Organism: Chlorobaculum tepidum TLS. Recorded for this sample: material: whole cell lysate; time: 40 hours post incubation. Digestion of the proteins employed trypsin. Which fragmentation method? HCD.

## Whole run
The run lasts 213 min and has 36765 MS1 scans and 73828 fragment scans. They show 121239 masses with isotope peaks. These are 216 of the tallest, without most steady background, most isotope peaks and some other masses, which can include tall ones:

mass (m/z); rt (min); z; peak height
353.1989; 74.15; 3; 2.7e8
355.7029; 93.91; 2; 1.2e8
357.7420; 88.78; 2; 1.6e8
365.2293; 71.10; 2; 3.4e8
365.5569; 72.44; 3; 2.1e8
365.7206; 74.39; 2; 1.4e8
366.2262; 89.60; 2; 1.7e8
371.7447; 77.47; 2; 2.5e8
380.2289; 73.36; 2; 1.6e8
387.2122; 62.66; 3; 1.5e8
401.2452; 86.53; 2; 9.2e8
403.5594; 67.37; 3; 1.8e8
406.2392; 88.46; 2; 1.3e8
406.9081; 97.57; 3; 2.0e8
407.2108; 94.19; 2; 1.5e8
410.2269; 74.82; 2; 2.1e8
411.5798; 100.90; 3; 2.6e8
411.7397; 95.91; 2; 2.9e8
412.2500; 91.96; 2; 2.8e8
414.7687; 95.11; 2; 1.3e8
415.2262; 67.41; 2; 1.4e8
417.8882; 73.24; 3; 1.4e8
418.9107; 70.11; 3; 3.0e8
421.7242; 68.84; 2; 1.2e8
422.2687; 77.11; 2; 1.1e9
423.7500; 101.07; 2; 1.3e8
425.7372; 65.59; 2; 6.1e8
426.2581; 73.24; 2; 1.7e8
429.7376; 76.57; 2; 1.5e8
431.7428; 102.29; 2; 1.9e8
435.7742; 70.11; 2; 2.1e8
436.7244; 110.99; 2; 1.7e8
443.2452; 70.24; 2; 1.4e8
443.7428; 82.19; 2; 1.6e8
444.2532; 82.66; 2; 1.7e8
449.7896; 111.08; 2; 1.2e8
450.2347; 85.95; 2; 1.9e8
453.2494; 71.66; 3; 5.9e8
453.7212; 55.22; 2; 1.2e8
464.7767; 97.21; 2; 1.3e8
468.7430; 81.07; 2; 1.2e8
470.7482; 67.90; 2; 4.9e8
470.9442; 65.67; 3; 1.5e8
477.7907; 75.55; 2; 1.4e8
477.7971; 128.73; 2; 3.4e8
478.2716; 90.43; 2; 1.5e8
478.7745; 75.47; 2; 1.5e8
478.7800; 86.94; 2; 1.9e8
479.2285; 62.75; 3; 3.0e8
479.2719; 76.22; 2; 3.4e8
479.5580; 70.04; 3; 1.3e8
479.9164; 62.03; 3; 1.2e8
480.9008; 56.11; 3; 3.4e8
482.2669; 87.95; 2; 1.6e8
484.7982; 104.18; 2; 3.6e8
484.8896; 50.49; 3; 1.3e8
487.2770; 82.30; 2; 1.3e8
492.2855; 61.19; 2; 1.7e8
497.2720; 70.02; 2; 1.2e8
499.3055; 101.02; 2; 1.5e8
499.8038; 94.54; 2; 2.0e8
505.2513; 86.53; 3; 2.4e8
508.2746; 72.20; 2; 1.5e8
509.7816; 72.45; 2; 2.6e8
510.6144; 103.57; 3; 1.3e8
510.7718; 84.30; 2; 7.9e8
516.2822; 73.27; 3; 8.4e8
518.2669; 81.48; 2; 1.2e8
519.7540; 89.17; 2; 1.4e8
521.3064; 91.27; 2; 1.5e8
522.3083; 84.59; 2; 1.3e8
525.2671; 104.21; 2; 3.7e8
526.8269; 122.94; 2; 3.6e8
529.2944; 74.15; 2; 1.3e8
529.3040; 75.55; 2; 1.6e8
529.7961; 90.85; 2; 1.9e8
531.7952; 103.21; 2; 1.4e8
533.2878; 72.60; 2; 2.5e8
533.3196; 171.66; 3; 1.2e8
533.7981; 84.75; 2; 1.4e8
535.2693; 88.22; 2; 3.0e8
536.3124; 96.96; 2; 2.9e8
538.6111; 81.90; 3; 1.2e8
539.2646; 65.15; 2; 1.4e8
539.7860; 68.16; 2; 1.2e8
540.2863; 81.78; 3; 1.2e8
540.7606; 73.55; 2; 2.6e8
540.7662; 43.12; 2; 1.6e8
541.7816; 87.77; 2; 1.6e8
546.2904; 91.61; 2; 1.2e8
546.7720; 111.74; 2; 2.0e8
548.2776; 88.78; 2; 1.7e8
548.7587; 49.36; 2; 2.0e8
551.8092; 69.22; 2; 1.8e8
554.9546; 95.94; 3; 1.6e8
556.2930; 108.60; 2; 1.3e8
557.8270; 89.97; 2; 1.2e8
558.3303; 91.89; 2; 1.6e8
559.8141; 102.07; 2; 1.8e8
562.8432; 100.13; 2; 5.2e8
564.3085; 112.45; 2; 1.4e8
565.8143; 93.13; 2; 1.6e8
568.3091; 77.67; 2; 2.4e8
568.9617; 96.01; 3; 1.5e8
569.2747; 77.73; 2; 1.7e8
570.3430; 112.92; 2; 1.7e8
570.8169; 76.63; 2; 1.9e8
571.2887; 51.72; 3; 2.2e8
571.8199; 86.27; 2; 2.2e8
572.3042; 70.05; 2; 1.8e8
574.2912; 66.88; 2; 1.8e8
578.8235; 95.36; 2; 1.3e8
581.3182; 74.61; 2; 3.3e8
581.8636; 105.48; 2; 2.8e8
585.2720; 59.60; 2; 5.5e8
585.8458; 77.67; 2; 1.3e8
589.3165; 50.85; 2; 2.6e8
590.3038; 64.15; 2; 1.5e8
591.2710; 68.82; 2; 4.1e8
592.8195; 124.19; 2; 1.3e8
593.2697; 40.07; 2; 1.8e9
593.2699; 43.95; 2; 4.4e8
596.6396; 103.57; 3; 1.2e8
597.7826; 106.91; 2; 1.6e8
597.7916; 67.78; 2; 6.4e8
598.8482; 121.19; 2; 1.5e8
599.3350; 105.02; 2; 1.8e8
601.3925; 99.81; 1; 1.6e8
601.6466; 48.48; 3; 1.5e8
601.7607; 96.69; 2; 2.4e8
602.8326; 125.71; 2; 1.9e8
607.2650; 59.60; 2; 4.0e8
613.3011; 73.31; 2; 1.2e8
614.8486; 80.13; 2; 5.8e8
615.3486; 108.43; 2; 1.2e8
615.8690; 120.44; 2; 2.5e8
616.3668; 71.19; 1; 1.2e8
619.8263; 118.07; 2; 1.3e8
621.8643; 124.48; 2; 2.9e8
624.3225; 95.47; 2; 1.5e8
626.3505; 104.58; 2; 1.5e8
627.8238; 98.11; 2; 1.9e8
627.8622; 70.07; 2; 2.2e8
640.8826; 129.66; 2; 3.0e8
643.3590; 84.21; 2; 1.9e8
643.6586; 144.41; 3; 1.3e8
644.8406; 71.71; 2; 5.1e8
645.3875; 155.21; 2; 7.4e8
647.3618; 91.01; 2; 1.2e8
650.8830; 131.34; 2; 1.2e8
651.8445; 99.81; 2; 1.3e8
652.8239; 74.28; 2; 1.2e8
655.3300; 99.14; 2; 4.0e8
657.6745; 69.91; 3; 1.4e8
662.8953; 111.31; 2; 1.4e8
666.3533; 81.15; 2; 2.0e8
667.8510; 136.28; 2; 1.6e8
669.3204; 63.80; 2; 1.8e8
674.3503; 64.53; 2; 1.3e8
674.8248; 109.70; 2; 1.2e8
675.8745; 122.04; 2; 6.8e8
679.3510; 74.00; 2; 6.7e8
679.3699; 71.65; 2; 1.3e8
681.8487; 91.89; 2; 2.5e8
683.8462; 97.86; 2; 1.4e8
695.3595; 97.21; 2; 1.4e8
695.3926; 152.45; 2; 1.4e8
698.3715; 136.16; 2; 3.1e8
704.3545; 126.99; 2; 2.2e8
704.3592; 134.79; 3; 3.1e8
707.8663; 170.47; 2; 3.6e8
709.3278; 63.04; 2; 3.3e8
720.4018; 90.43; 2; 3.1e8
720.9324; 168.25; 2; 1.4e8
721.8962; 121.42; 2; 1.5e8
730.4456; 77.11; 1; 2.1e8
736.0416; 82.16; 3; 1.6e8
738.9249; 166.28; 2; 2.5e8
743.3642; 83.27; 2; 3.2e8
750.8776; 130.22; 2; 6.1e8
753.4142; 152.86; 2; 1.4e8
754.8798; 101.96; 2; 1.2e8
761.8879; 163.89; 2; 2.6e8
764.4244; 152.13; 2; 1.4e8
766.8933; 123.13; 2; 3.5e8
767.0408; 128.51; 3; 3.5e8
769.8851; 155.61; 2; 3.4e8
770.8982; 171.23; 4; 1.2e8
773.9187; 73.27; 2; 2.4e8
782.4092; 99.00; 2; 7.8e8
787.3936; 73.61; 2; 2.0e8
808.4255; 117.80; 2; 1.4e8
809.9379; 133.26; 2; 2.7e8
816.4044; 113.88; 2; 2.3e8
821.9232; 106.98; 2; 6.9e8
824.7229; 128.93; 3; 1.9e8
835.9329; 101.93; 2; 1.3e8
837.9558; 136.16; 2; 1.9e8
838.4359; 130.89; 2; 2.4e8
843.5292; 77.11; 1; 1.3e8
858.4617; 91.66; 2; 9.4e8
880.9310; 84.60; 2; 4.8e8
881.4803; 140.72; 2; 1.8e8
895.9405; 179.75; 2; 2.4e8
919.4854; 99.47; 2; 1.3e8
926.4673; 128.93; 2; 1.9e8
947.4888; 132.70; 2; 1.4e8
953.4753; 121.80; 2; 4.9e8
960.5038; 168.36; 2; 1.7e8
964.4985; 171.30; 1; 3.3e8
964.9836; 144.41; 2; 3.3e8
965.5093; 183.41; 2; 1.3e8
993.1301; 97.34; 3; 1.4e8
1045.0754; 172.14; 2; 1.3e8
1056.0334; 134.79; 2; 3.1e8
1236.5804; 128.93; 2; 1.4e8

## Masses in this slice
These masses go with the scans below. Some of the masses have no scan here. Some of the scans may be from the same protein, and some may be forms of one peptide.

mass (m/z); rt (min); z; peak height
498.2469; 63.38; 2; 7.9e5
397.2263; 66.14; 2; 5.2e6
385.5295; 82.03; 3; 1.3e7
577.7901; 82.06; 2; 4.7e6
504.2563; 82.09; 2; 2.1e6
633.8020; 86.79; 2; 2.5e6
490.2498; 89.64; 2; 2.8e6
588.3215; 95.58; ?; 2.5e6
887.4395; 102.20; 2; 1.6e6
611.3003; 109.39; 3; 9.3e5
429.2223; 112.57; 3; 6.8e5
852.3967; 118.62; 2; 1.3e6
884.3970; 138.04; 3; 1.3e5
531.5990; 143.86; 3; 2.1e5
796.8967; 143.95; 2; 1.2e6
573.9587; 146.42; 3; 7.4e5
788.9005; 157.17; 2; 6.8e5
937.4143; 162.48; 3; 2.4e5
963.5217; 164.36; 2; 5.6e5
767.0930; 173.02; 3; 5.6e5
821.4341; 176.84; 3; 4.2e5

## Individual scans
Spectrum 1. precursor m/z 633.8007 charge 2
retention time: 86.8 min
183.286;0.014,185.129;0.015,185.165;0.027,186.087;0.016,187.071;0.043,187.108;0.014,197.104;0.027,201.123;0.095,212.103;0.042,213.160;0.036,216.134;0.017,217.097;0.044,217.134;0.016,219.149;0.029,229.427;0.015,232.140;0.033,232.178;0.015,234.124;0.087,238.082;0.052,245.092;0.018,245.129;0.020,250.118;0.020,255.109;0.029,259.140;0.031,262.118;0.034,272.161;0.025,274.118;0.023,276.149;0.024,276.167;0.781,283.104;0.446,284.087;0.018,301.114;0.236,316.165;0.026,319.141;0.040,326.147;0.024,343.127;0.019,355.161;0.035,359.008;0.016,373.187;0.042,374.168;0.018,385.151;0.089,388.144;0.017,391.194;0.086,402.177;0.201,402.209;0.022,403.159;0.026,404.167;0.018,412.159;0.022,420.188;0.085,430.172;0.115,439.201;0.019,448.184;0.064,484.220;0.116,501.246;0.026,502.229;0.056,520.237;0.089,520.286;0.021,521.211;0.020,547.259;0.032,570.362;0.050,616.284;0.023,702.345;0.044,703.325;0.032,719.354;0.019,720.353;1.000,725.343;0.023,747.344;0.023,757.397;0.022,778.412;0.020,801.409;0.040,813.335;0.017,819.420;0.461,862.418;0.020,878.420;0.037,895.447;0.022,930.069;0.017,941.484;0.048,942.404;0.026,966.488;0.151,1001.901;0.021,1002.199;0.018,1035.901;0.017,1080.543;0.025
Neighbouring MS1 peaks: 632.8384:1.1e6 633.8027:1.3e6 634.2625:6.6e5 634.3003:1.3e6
Peak identities: 187.071 is b2, 187.108 is VS internal, 201.123 is SL internal, 234.124 is NF-CO internal, 259.140 is y2-NH3, 262.118 is NF internal, 276.167 is y2, 283.104 is b3-H2O, 284.087 is b3-NH3, 301.114 is b3, 319.141 is GNF internal, 373.187 is y3-H2O, 374.168 is y3-NH3, 391.194 is y3, 420.188 is a4, 430.172 is b4-H2O, 448.184 is b4, 502.229 is y4-H2O, 520.237 is y4, 702.345 is y6-H2O, 703.325 is y6-NH3, 720.353 is y6, 801.409 is y7-H2O, 819.420 is y7, 966.488 is y8
Matches:
#1 EGNFVSLEDTR | 99%

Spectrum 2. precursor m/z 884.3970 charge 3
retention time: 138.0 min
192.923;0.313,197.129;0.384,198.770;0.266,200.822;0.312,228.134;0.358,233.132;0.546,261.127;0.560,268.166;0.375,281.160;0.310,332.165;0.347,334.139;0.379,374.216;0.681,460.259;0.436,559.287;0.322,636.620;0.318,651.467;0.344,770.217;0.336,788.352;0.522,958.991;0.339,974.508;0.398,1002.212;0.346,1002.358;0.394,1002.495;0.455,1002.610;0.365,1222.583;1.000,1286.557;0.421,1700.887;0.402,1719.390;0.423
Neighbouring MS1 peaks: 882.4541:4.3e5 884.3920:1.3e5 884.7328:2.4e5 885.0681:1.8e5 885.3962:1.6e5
Peak identities: 197.129 is b2-CH4SO, 228.134 is AGV internal, 233.132 is a2, 261.127 is b2, 268.166 is b3-CH4SO, 332.165 is b3, 334.139 is FEG internal, 374.216 is y3, 788.352 is y7-CH4SO, 1222.583 is y11-CH4SO, 1286.557 is y11
Matches:
#1 M[Oxidation]LAGVFEGIGNEMPSHLSM[Oxidation]EDQAR | 30%
#2 M[Oxidation]LAGVFEGIGNEM[Oxidation]PSHLSMEDQAR | 25%
#3 another sequence or form | 45%

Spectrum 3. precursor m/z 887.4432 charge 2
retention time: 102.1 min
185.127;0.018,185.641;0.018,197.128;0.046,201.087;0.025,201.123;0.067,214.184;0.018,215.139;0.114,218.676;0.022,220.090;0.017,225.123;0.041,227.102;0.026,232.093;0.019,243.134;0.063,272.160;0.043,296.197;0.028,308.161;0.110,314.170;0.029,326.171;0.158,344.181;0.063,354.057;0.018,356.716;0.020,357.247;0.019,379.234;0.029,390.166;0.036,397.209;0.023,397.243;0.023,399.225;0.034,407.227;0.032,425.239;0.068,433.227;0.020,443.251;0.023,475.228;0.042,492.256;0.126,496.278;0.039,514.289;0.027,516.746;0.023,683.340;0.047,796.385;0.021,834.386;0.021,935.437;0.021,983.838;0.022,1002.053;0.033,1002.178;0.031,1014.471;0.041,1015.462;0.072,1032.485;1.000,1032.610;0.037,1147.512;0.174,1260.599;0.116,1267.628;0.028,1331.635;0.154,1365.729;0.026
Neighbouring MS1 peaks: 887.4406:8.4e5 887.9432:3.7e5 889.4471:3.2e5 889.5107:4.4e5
Peak identities: 185.127 is AL internal, 201.123 is TV internal, 215.139 is a2, 225.123 is b2-H2O, 243.134 is b2, 272.160 is TVA internal, 326.171 is b3-H2O, 344.181 is b3, 397.209 is ALDP internal, 399.225 is VALD internal, 425.239 is b4-H2O, 443.251 is b4, 475.228 is y4-NH3, 492.256 is y4, 496.278 is b5-H2O, 514.289 is b5, 516.746 is y9^2, 834.386 is y7, 935.437 is y8, 1014.471 is y9-H2O, 1015.462 is y9-NH3, 1032.485 is y9, 1147.512 is y10, 1260.599 is y11, 1331.635 is y12
Matches:
#1 EITVALDPTNNNPGYR | 99%

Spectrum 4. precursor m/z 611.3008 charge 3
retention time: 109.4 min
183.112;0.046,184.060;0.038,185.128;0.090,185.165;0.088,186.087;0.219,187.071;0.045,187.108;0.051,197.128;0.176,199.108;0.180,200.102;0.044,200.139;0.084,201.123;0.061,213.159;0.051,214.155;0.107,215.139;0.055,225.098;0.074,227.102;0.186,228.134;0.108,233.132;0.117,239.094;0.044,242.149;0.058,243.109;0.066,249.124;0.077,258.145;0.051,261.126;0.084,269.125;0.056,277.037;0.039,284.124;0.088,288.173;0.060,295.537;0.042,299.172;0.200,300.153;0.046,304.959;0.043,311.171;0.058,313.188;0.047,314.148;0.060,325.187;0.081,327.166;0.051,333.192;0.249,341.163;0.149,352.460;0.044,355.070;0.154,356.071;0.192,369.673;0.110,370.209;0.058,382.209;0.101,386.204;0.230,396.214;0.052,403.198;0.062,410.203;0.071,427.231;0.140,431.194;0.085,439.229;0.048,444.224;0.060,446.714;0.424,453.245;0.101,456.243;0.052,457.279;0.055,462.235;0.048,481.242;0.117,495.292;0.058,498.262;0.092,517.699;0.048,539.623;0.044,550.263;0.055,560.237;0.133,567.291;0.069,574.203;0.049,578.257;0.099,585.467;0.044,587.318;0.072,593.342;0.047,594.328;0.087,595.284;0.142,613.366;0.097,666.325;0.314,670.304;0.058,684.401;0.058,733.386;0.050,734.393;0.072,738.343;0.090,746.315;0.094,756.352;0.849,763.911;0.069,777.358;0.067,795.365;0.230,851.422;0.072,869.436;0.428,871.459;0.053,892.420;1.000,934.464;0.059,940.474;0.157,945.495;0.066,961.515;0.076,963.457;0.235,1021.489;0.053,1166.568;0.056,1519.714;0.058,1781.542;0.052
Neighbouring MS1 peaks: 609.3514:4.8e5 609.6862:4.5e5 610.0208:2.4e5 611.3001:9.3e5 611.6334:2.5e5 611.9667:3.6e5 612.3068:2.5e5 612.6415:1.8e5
Peak identities: 183.112 is b2-NH3, 185.128 is IA internal, 187.071 is AD internal, 199.108 is PE-CO internal, 200.139 is b2, 227.102 is PE internal, 242.149 is GIA internal, 258.145 is SGI internal, 284.124 is ADP internal, 333.192 is y2, 341.163 is b7-H2O^2, 369.673 is b8-H2O^2, 386.204 is b4, 431.194 is PEGF internal, 444.224 is y3-H2O, 446.714 is y7^2, 462.235 is y3, 560.237 is PEGFE internal, 567.291 is y10^2, 666.325 is y5, 738.343 is b8-H2O, 746.315 is PEGFEW internal, 756.352 is b8, 777.358 is y6-H2O, 795.365 is y6, 851.422 is b9-H2O, 869.436 is b9, 892.420 is y7, 940.474 is b10, 963.457 is y8, 1166.568 is b12
Matches:
#1 KAADPESGIAPEGFEWK | 99%

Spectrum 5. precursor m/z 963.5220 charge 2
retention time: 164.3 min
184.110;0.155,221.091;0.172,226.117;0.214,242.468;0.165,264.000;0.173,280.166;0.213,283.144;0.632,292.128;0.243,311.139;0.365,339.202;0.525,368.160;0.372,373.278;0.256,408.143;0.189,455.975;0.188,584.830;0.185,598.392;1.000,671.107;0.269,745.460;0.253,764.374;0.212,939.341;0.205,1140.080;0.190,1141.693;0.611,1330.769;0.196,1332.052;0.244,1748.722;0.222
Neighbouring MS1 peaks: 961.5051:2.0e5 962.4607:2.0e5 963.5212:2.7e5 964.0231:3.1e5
Peak identities: 221.091 is YG internal, 226.117 is PQ internal, 283.144 is a2, 292.128 is YGA internal, 311.139 is b2, 339.202 is PQL internal, 368.160 is b3, 373.278 is y3, 598.392 is y5, 745.460 is y6, 1141.693 is y10
Matches:
#1 FYGAASSTPVTVFPQLLK | 90%

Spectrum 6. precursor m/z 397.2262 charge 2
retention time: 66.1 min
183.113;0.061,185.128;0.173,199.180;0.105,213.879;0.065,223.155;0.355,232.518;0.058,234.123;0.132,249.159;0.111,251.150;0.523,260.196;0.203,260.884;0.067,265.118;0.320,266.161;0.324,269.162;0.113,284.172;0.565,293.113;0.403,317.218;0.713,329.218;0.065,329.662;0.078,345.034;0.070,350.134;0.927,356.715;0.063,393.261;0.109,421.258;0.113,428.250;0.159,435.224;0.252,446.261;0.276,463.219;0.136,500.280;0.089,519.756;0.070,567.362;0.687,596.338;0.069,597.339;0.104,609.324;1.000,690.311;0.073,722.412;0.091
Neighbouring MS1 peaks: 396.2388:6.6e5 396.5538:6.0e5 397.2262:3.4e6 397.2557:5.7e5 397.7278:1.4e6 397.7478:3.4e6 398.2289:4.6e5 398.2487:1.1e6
Peak identities: 185.128 is b2, 260.196 is y2, 317.218 is y3, 350.134 is YEG internal, 428.250 is y4-H2O, 446.261 is y4, 463.219 is LYEG internal, 609.324 is y5, 722.412 is y6
Matches:
#1 ALYEGIK | 99%

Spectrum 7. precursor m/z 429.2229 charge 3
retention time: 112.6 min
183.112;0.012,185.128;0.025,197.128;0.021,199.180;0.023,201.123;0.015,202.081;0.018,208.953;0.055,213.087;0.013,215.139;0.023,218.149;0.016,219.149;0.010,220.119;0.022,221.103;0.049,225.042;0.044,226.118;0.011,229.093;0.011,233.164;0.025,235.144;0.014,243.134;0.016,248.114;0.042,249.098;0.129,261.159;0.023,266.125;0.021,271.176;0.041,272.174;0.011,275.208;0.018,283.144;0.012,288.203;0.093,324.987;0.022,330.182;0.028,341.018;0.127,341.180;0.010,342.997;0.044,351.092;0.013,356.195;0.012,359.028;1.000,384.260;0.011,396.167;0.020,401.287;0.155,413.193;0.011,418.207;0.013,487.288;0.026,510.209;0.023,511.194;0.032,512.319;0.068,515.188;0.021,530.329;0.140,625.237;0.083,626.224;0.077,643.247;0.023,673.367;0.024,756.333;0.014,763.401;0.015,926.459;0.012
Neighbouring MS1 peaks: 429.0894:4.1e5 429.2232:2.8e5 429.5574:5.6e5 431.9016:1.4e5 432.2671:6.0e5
Peak identities: 248.114 is b2-H2O, 249.098 is b2-NH3, 266.125 is b2, 271.176 is y2-NH3, 288.203 is y2, 384.260 is y3-NH3, 396.167 is b3-NH3, 401.287 is y3, 413.193 is b3, 510.209 is b4-H2O, 511.194 is b4-NH3, 512.319 is y4-H2O, 515.188 is HFDD internal, 530.329 is y4, 625.237 is b5-H2O, 626.224 is b5-NH3, 643.247 is b5, 756.333 is b6
Matches:
#1 QHFDDLEIIR | 99%

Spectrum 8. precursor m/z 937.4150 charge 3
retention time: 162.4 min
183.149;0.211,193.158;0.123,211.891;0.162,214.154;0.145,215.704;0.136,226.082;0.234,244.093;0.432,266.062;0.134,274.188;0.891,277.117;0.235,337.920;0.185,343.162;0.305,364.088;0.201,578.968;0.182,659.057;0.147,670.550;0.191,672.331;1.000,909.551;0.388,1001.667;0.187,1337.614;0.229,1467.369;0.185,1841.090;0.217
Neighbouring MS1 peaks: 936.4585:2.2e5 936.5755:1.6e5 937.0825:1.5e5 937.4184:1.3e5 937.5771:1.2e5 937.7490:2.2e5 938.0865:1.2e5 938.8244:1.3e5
Peak identities: 226.082 is b2-H2O, 244.093 is b2, 274.188 is y2, 277.117 is FE internal, 343.162 is b3, 672.331 is y6
Matches:
#1 QDVFEEDFPAFFGYSKDDPDADVR via the M+1 peak | 60%
#2 another sequence or form | 40%

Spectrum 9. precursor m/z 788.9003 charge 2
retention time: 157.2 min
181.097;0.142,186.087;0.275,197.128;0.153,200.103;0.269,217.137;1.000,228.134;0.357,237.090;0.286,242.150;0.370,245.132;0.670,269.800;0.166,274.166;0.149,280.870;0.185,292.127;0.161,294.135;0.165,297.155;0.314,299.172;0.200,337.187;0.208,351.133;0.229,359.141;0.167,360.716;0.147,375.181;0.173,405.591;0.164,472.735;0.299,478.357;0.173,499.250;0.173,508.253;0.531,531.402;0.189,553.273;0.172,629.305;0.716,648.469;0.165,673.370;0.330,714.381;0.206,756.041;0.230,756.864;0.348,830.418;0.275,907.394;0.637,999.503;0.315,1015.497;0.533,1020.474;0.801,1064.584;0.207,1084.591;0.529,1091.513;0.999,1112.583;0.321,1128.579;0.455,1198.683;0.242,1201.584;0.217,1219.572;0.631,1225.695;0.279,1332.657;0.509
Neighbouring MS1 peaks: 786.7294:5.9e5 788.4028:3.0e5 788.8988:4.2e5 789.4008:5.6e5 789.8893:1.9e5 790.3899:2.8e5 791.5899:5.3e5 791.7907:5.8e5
Peak identities: 217.137 is a2, 245.132 is b2, 629.305 is y4, 907.394 is y6, 1020.474 is y7, 1091.513 is y8, 1219.572 is y9, 1332.657 is y10
Matches:
#1 MILQALYDYYQR | 90%

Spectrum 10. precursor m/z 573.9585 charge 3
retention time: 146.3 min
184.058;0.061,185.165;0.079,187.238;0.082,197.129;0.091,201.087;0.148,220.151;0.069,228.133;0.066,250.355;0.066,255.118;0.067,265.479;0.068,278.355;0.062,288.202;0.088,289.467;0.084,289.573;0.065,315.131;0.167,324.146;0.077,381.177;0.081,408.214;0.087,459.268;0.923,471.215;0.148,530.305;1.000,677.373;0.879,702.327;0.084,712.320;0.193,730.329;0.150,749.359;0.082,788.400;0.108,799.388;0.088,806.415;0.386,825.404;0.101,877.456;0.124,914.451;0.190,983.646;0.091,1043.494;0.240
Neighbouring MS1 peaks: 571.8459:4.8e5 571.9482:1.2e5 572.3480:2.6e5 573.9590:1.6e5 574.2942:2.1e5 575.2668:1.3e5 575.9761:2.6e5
Peak identities: 201.087 is AE internal, 228.133 is NI internal, 288.202 is y2, 324.146 is WH internal, 459.268 is y4, 471.215 is b3, 530.305 is y5, 677.373 is y6, 712.320 is b6-H2O, 730.329 is b6, 788.400 is y7-H2O, 806.415 is y7, 825.404 is b7-H2O, 877.456 is y8, 914.451 is b8, 1043.494 is b9
Matches:
#1 FWHTGTIAEFAGNIR | 99%

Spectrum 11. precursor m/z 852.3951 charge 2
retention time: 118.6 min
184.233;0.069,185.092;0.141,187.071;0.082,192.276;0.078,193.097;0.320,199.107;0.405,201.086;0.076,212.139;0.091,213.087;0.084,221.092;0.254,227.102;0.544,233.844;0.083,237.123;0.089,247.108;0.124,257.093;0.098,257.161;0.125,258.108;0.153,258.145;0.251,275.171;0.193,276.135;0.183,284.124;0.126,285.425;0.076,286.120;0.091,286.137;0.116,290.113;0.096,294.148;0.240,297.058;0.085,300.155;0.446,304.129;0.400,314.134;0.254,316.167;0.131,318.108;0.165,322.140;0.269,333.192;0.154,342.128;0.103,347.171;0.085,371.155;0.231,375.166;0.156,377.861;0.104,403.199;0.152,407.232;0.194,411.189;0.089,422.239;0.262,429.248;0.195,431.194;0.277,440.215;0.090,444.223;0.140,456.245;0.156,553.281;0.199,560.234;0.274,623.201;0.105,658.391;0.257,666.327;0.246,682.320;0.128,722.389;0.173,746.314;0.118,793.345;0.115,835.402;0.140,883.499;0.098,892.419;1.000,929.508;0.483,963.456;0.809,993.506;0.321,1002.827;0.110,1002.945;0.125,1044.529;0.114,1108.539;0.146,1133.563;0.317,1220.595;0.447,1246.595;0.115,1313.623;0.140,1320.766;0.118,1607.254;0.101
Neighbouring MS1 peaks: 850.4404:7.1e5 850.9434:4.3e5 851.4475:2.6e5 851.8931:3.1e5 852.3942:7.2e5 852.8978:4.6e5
Compared with scan 4, this peptide measures about 128.10 Da lighter. The peaks in common include that scan's y2, y5, y7 and y8.
Peak identities: 258.108 is b3, 258.145 is SGI internal, 284.124 is ADP internal, 314.134 is PES internal, 316.167 is y2-NH3, 333.192 is y2, 342.128 is DPE internal, 371.155 is PESG internal, 431.194 is PEGF internal, 444.223 is y3-H2O, 560.234 is PEGFE internal, 666.327 is y5, 746.314 is PEGFEW internal, 892.419 is y7, 963.456 is y8, 1133.563 is y10, 1220.595 is y11
Matches:
#1 AADPESGIAPEGFEWK | 90%

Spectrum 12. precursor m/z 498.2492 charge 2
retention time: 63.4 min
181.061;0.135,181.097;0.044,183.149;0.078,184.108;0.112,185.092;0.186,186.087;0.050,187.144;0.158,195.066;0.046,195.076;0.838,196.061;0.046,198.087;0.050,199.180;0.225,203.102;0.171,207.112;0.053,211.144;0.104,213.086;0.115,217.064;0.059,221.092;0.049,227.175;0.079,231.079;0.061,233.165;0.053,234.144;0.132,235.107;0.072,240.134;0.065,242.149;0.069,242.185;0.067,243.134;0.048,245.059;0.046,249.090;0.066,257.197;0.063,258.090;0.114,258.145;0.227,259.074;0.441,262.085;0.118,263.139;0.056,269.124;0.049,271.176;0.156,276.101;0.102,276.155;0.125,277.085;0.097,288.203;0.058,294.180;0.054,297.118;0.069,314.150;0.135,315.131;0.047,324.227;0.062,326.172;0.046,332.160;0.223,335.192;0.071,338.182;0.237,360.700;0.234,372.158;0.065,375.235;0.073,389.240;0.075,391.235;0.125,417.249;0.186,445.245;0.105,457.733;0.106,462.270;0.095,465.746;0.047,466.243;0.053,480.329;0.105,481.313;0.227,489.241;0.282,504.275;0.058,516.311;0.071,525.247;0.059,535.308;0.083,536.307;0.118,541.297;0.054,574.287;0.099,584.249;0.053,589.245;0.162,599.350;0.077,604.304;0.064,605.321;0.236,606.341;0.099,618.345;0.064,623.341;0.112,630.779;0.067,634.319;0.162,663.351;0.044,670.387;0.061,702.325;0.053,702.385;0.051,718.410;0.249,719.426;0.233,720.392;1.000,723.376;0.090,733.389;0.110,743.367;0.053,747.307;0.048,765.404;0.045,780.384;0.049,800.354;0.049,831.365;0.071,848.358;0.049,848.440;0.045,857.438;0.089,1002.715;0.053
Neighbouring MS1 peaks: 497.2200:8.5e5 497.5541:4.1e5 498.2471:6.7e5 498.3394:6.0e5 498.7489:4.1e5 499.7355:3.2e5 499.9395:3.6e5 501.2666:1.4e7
Peak identities: 258.090 is b2-H2O, 258.145 is y2-H2O, 259.074 is b2-NH3, 276.101 is b2, 276.155 is y2, 314.150 is PSF-H2O internal, 332.160 is PSF internal, 360.700 is y6^2, 389.240 is y3, 445.245 is PSFI internal, 489.241 is precursor-H2O^2, 536.307 is y4, 574.287 is PSFIE internal, 589.245 is b5-H2O, 623.341 is y5, 702.325 is b6-H2O, 702.385 is y6-H2O, 720.392 is y6, 831.365 is b7-H2O
Matches:
#1 QM[Oxidation]PSFIEK | 99%

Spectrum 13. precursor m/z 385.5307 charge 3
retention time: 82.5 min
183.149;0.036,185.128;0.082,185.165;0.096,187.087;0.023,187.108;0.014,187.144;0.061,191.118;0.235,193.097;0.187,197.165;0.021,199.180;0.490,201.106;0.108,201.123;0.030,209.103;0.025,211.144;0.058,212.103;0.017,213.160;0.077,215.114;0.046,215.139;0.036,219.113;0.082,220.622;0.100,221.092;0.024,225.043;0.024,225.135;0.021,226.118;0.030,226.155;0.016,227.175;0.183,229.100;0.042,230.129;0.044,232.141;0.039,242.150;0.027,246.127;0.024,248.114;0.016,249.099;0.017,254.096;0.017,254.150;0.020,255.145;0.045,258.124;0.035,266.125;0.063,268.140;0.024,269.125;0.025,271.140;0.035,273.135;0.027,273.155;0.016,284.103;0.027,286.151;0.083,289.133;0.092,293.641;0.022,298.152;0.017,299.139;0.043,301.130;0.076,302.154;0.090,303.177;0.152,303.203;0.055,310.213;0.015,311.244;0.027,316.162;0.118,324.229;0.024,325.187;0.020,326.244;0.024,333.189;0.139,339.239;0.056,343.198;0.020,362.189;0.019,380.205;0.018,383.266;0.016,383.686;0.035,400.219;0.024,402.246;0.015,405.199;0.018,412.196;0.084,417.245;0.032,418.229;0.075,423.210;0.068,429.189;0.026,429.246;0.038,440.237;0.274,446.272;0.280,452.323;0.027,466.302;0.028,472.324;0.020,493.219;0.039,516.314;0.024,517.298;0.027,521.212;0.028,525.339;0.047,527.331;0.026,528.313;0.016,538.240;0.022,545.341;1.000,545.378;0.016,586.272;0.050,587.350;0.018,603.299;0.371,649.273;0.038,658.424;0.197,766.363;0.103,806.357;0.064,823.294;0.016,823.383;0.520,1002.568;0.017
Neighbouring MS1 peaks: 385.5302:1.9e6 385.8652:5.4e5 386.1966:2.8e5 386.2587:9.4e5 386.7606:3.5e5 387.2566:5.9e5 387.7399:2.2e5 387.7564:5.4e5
Peak identities: 191.118 is a2, 219.113 is b2, 220.622 is y3^2, 242.150 is AIG internal, 286.151 is y2-NH3, 293.641 is y4-NH3^2, 302.154 is y4^2, 303.177 is y2, 383.686 is y5^2, 412.196 is y6^2, 423.210 is y3-NH3, 429.189 is YHQ internal, 440.237 is y3, 521.212 is GYYH internal, 586.272 is y4-NH3, 603.299 is y4, 766.363 is y5, 806.357 is y6-NH3, 823.383 is y6
Matches:
#1 FAIGYYHQR | 99%

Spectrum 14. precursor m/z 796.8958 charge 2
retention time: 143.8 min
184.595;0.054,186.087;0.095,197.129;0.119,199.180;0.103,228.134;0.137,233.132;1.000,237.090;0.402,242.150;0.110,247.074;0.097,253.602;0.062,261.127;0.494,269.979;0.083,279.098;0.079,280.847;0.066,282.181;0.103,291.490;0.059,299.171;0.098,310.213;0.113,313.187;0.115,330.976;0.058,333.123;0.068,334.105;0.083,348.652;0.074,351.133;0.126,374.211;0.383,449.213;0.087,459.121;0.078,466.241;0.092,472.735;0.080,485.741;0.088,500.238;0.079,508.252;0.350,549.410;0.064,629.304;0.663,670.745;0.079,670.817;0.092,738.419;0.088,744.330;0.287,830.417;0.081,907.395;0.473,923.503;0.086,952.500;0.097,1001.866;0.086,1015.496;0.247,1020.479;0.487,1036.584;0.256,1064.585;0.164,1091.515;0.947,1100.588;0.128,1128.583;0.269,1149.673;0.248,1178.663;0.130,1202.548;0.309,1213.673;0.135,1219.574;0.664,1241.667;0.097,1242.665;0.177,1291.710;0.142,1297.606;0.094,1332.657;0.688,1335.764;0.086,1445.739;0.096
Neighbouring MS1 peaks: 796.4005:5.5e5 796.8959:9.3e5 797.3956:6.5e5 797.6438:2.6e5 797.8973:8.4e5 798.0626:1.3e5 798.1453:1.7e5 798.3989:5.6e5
Compared with scan 9, this peptide measures about 15.99 Da heavier. The peaks in common include that scan's y4, y6, y7, y8, y9 and y10. Shifted by that mass: that scan's b2 to 261.127.
Peak identities: 197.129 is b2-CH4SO, 233.132 is a2, 242.150 is LQ internal, 261.127 is b2, 279.098 is YD internal, 310.213 is b3-CH4SO, 313.187 is LQA internal, 374.211 is b3, 449.213 is y3-NH3, 466.241 is y3, 629.304 is y4, 744.330 is y5, 907.395 is y6, 1020.479 is y7, 1091.515 is y8, 1202.548 is y9-NH3, 1219.574 is y9, 1332.657 is y10, 1445.739 is y11
Matches:
#1 M[Oxidation]ILQALYDYYQR | 99%
Likely co-fragmented peptide: AM[Oxidation]RPSGTLNAIINAM[Oxidation] (2+), giving 237.090 is y2, 351.133 is y3, 830.417 is b8, 1015.496 is b10, 1128.583 is b11, 1241.667 is b12

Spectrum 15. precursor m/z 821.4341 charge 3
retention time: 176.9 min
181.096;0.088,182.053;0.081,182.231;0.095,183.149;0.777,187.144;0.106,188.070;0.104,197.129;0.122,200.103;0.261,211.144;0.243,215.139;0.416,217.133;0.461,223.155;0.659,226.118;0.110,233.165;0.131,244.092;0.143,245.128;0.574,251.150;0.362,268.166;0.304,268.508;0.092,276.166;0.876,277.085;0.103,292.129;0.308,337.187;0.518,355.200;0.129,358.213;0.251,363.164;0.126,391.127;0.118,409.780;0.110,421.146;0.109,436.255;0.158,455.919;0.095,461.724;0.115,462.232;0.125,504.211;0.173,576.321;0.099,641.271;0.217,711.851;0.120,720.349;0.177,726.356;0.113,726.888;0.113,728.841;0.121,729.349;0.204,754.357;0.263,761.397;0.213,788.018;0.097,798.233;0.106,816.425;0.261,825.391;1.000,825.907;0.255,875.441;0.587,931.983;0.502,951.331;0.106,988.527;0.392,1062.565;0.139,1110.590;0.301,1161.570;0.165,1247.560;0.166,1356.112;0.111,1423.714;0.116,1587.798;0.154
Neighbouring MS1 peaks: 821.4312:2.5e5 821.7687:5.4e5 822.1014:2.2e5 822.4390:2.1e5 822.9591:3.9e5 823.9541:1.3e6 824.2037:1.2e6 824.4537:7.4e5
Peak identities: 215.139 is a2, 276.166 is y2, 358.213 is IPF internal, 711.851 is y12^2, 720.349 is y6, 825.907 is y14^2, 875.441 is y15^2, 931.983 is y16^2, 988.527 is y17^2, 1110.590 is y19^2
Matches:
#1 EIPFIIVIDREGNFVSLEDTR | 90%

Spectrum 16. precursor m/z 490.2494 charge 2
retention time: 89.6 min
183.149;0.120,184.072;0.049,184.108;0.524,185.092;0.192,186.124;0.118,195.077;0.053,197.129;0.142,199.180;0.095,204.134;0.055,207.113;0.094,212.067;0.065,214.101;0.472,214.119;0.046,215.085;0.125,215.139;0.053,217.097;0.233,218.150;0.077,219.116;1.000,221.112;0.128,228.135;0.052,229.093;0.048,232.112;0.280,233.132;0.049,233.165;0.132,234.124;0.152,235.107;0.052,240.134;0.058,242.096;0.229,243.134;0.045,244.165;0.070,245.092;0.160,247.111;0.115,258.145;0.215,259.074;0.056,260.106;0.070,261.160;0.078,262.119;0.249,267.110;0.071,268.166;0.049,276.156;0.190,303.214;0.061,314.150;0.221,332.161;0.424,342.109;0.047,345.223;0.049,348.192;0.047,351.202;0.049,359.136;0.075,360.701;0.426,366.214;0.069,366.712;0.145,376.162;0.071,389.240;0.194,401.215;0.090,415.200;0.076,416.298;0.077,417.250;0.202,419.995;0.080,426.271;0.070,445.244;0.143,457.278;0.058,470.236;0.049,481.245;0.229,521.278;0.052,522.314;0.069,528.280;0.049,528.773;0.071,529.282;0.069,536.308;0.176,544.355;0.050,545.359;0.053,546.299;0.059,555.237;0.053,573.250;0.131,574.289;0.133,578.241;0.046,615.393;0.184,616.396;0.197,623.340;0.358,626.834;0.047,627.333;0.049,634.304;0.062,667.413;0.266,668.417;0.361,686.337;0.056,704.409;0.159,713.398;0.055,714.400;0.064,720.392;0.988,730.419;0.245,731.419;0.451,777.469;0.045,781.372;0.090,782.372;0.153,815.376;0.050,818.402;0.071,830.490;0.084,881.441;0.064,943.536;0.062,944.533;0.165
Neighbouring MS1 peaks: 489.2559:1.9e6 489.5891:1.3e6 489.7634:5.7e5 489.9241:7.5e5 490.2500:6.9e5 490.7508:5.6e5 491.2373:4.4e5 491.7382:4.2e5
Relative to scan 12, the neutral mass is about 16.00 Da lighter. Shared peaks include that scan's y2, y3, y4, y5, y6 and y6^2. Moved by the same mass: scan 12's b2 to 260.106.
Peak identities: 232.112 is a2, 242.096 is b2-H2O, 258.145 is y2-H2O, 260.106 is b2, 276.156 is y2, 314.150 is PSF-H2O internal, 332.161 is PSF internal, 348.192 is SFI internal, 360.701 is y6^2, 389.240 is y3, 445.244 is PSFI internal, 481.245 is precursor-H2O^2, 536.308 is y4, 573.250 is b5-H2O, 574.289 is PSFIE internal, 623.340 is y5, 686.337 is b6-H2O, 720.392 is y6, 815.376 is b7-H2O
Matches:
#1 QMPSFIEK | 99%

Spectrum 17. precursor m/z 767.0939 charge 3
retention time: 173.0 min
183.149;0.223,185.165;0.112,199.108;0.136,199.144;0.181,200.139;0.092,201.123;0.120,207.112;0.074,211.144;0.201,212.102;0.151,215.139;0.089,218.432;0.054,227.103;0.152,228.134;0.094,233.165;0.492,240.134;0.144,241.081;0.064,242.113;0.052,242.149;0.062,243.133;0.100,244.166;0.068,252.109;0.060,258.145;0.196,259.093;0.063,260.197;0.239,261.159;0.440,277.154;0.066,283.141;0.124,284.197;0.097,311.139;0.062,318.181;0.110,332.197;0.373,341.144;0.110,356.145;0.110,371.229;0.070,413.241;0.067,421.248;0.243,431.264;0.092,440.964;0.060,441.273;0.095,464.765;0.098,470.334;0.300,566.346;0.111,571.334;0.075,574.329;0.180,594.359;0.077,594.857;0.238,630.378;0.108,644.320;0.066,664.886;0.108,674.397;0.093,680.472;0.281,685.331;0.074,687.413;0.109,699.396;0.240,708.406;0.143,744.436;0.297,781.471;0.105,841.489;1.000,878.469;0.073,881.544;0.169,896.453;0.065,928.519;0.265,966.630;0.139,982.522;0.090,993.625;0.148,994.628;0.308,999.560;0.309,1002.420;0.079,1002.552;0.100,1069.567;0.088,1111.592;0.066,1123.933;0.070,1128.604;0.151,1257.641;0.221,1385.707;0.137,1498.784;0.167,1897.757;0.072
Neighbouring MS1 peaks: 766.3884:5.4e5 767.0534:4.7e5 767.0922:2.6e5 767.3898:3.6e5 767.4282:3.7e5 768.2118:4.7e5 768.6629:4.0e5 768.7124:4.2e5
Peak identities: 200.139 is LN-CO internal, 215.139 is TI internal, 228.134 is LN internal, 233.165 is a2, 240.134 is EK-H2O internal, 241.081 is EE-H2O internal, 242.113 is SPG internal, 242.149 is IQ internal, 243.133 is LE internal, 258.145 is EK internal, 259.093 is EE internal, 261.159 is b2, 284.197 is AVL internal, 318.181 is FAV internal, 332.197 is b3, 371.229 is LEK internal, 413.241 is AVLE internal, 421.248 is y8^2, 431.264 is b4, 464.765 is y9^2, 574.329 is y5, 687.413 is y6, 744.436 is y7, 841.489 is y8, 878.469 is y16^2, 928.519 is y9, 982.522 is y10-NH3, 999.560 is y10, 1128.604 is y11, 1257.641 is y12, 1385.707 is y13, 1498.784 is y14
Matches:
#1 LFAVLEKIQEEASPGLNATIR | 99%

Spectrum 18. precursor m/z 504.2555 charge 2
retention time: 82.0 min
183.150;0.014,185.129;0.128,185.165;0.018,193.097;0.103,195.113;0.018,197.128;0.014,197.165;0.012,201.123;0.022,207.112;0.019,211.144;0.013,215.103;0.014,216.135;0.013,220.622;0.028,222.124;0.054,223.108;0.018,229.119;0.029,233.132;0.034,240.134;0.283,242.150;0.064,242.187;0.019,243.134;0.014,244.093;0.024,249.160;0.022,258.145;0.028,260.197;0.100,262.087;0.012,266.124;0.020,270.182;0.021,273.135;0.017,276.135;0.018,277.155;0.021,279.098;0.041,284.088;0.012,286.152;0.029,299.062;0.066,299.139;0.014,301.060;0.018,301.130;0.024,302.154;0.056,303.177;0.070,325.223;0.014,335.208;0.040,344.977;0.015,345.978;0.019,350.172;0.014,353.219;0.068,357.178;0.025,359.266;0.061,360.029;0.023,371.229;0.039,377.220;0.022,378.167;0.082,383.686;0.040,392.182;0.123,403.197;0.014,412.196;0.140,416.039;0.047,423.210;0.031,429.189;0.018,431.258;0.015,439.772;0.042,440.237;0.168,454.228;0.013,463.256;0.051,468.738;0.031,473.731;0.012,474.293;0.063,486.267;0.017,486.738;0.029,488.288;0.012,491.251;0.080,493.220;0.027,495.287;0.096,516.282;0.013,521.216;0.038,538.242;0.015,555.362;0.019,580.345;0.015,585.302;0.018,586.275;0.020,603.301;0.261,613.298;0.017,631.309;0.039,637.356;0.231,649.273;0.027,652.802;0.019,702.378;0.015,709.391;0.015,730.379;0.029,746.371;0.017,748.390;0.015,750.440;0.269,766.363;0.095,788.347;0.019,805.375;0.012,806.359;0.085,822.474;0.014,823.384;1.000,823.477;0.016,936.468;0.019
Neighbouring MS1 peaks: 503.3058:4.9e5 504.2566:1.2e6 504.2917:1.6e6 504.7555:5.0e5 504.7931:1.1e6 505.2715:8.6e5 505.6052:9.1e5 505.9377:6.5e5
Compared with scan 13, this peptide measures about 147.07 Da lighter. Recurring here: that scan's y2, y3, y4, y4^2, y5, y5^2, y6 and y6^2.
Peak identities: 185.129 is b2, 242.150 is b3, 266.124 is HQ internal, 273.135 is YH-CO internal, 286.152 is y2-NH3, 301.130 is YH internal, 302.154 is y4^2, 303.177 is y2, 383.686 is y5^2, 412.196 is y6^2, 423.210 is y3-NH3, 429.189 is YHQ internal, 440.237 is y3, 468.738 is y7^2, 521.216 is GYYH internal, 586.275 is y4-NH3, 603.301 is y4, 766.363 is y5, 806.359 is y6-NH3, 823.384 is y6, 936.468 is y7
Matches:
#1 AIGYYHQR | 99%

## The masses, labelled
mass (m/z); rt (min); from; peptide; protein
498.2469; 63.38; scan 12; QM[Oxidation]PSFIEK; CRISPR-associated protein, CT1133 family (Q8KDC1)
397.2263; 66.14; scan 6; ALYEGIK; CRISPR-associated protein, CT1133 family (Q8KDC1)
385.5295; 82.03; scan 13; FAIGYYHQR; CRISPR-associated protein, CT1133 family (Q8KDC1)
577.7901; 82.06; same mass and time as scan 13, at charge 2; FAIGYYHQR; CRISPR-associated protein, CT1133 family (Q8KDC1)
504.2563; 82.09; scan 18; AIGYYHQR; CRISPR-associated protein, CT1133 family (Q8KDC1)
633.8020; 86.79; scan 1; EGNFVSLEDTR; CRISPR-associated protein, CT1133 family (Q8KDC1)
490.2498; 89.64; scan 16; QMPSFIEK; CRISPR-associated protein, CT1133 family (Q8KDC1)
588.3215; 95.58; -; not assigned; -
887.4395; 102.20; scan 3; EITVALDPTNNNPGYR; CRISPR-associated protein, CT1133 family (Q8KDC1)
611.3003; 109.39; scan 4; KAADPESGIAPEGFEWK; CRISPR-associated protein, CT1133 family (Q8KDC1)
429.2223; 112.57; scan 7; QHFDDLEIIR; CRISPR-associated protein, CT1133 family (Q8KDC1)
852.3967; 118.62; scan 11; AADPESGIAPEGFEWK; CRISPR-associated protein, CT1133 family (Q8KDC1)
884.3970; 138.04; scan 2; M[Oxidation]LAGVFEGIGNEMPSHLSM[Oxidation]EDQAR (only a guess); CRISPR-associated protein, CT1133 family (Q8KDC1), if the peptide is right
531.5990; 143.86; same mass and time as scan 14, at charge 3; M[Oxidation]ILQALYDYYQR; CRISPR-associated protein, CT1133 family (Q8KDC1)
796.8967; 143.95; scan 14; M[Oxidation]ILQALYDYYQR; CRISPR-associated protein, CT1133 family (Q8KDC1)
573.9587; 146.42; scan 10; FWHTGTIAEFAGNIR; CRISPR-associated protein, CT1133 family (Q8KDC1)
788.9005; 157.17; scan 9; MILQALYDYYQR; CRISPR-associated protein, CT1133 family (Q8KDC1)
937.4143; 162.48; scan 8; QDVFEEDFPAFFGYSKDDPDADVR via the M+1 peak (uncertain); CRISPR-associated protein, CT1133 family (Q8KDC1), if the peptide is right
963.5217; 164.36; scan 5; FYGAASSTPVTVFPQLLK; CRISPR-associated protein, CT1133 family (Q8KDC1)
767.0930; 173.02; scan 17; LFAVLEKIQEEASPGLNATIR; CRISPR-associated protein, CT1133 family (Q8KDC1)
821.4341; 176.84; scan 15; EIPFIIVIDREGNFVSLEDTR; CRISPR-associated protein, CT1133 family (Q8KDC1)

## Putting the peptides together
- Scans 1, 3, 4, 5, 6, 7, 9, 10, 11, 12, 13, 14, 15, 16, 17 and 18: 14 peptides of CRISPR-associated protein, CT1133 family (CT1133, Q8KDC1). These scans cover residues 20-69, 126-133, 327-333, 361-385, 472-487, 491-511, 514-531 and 576-584 of its 597 residues. Scans 2 and 8 may belong here too.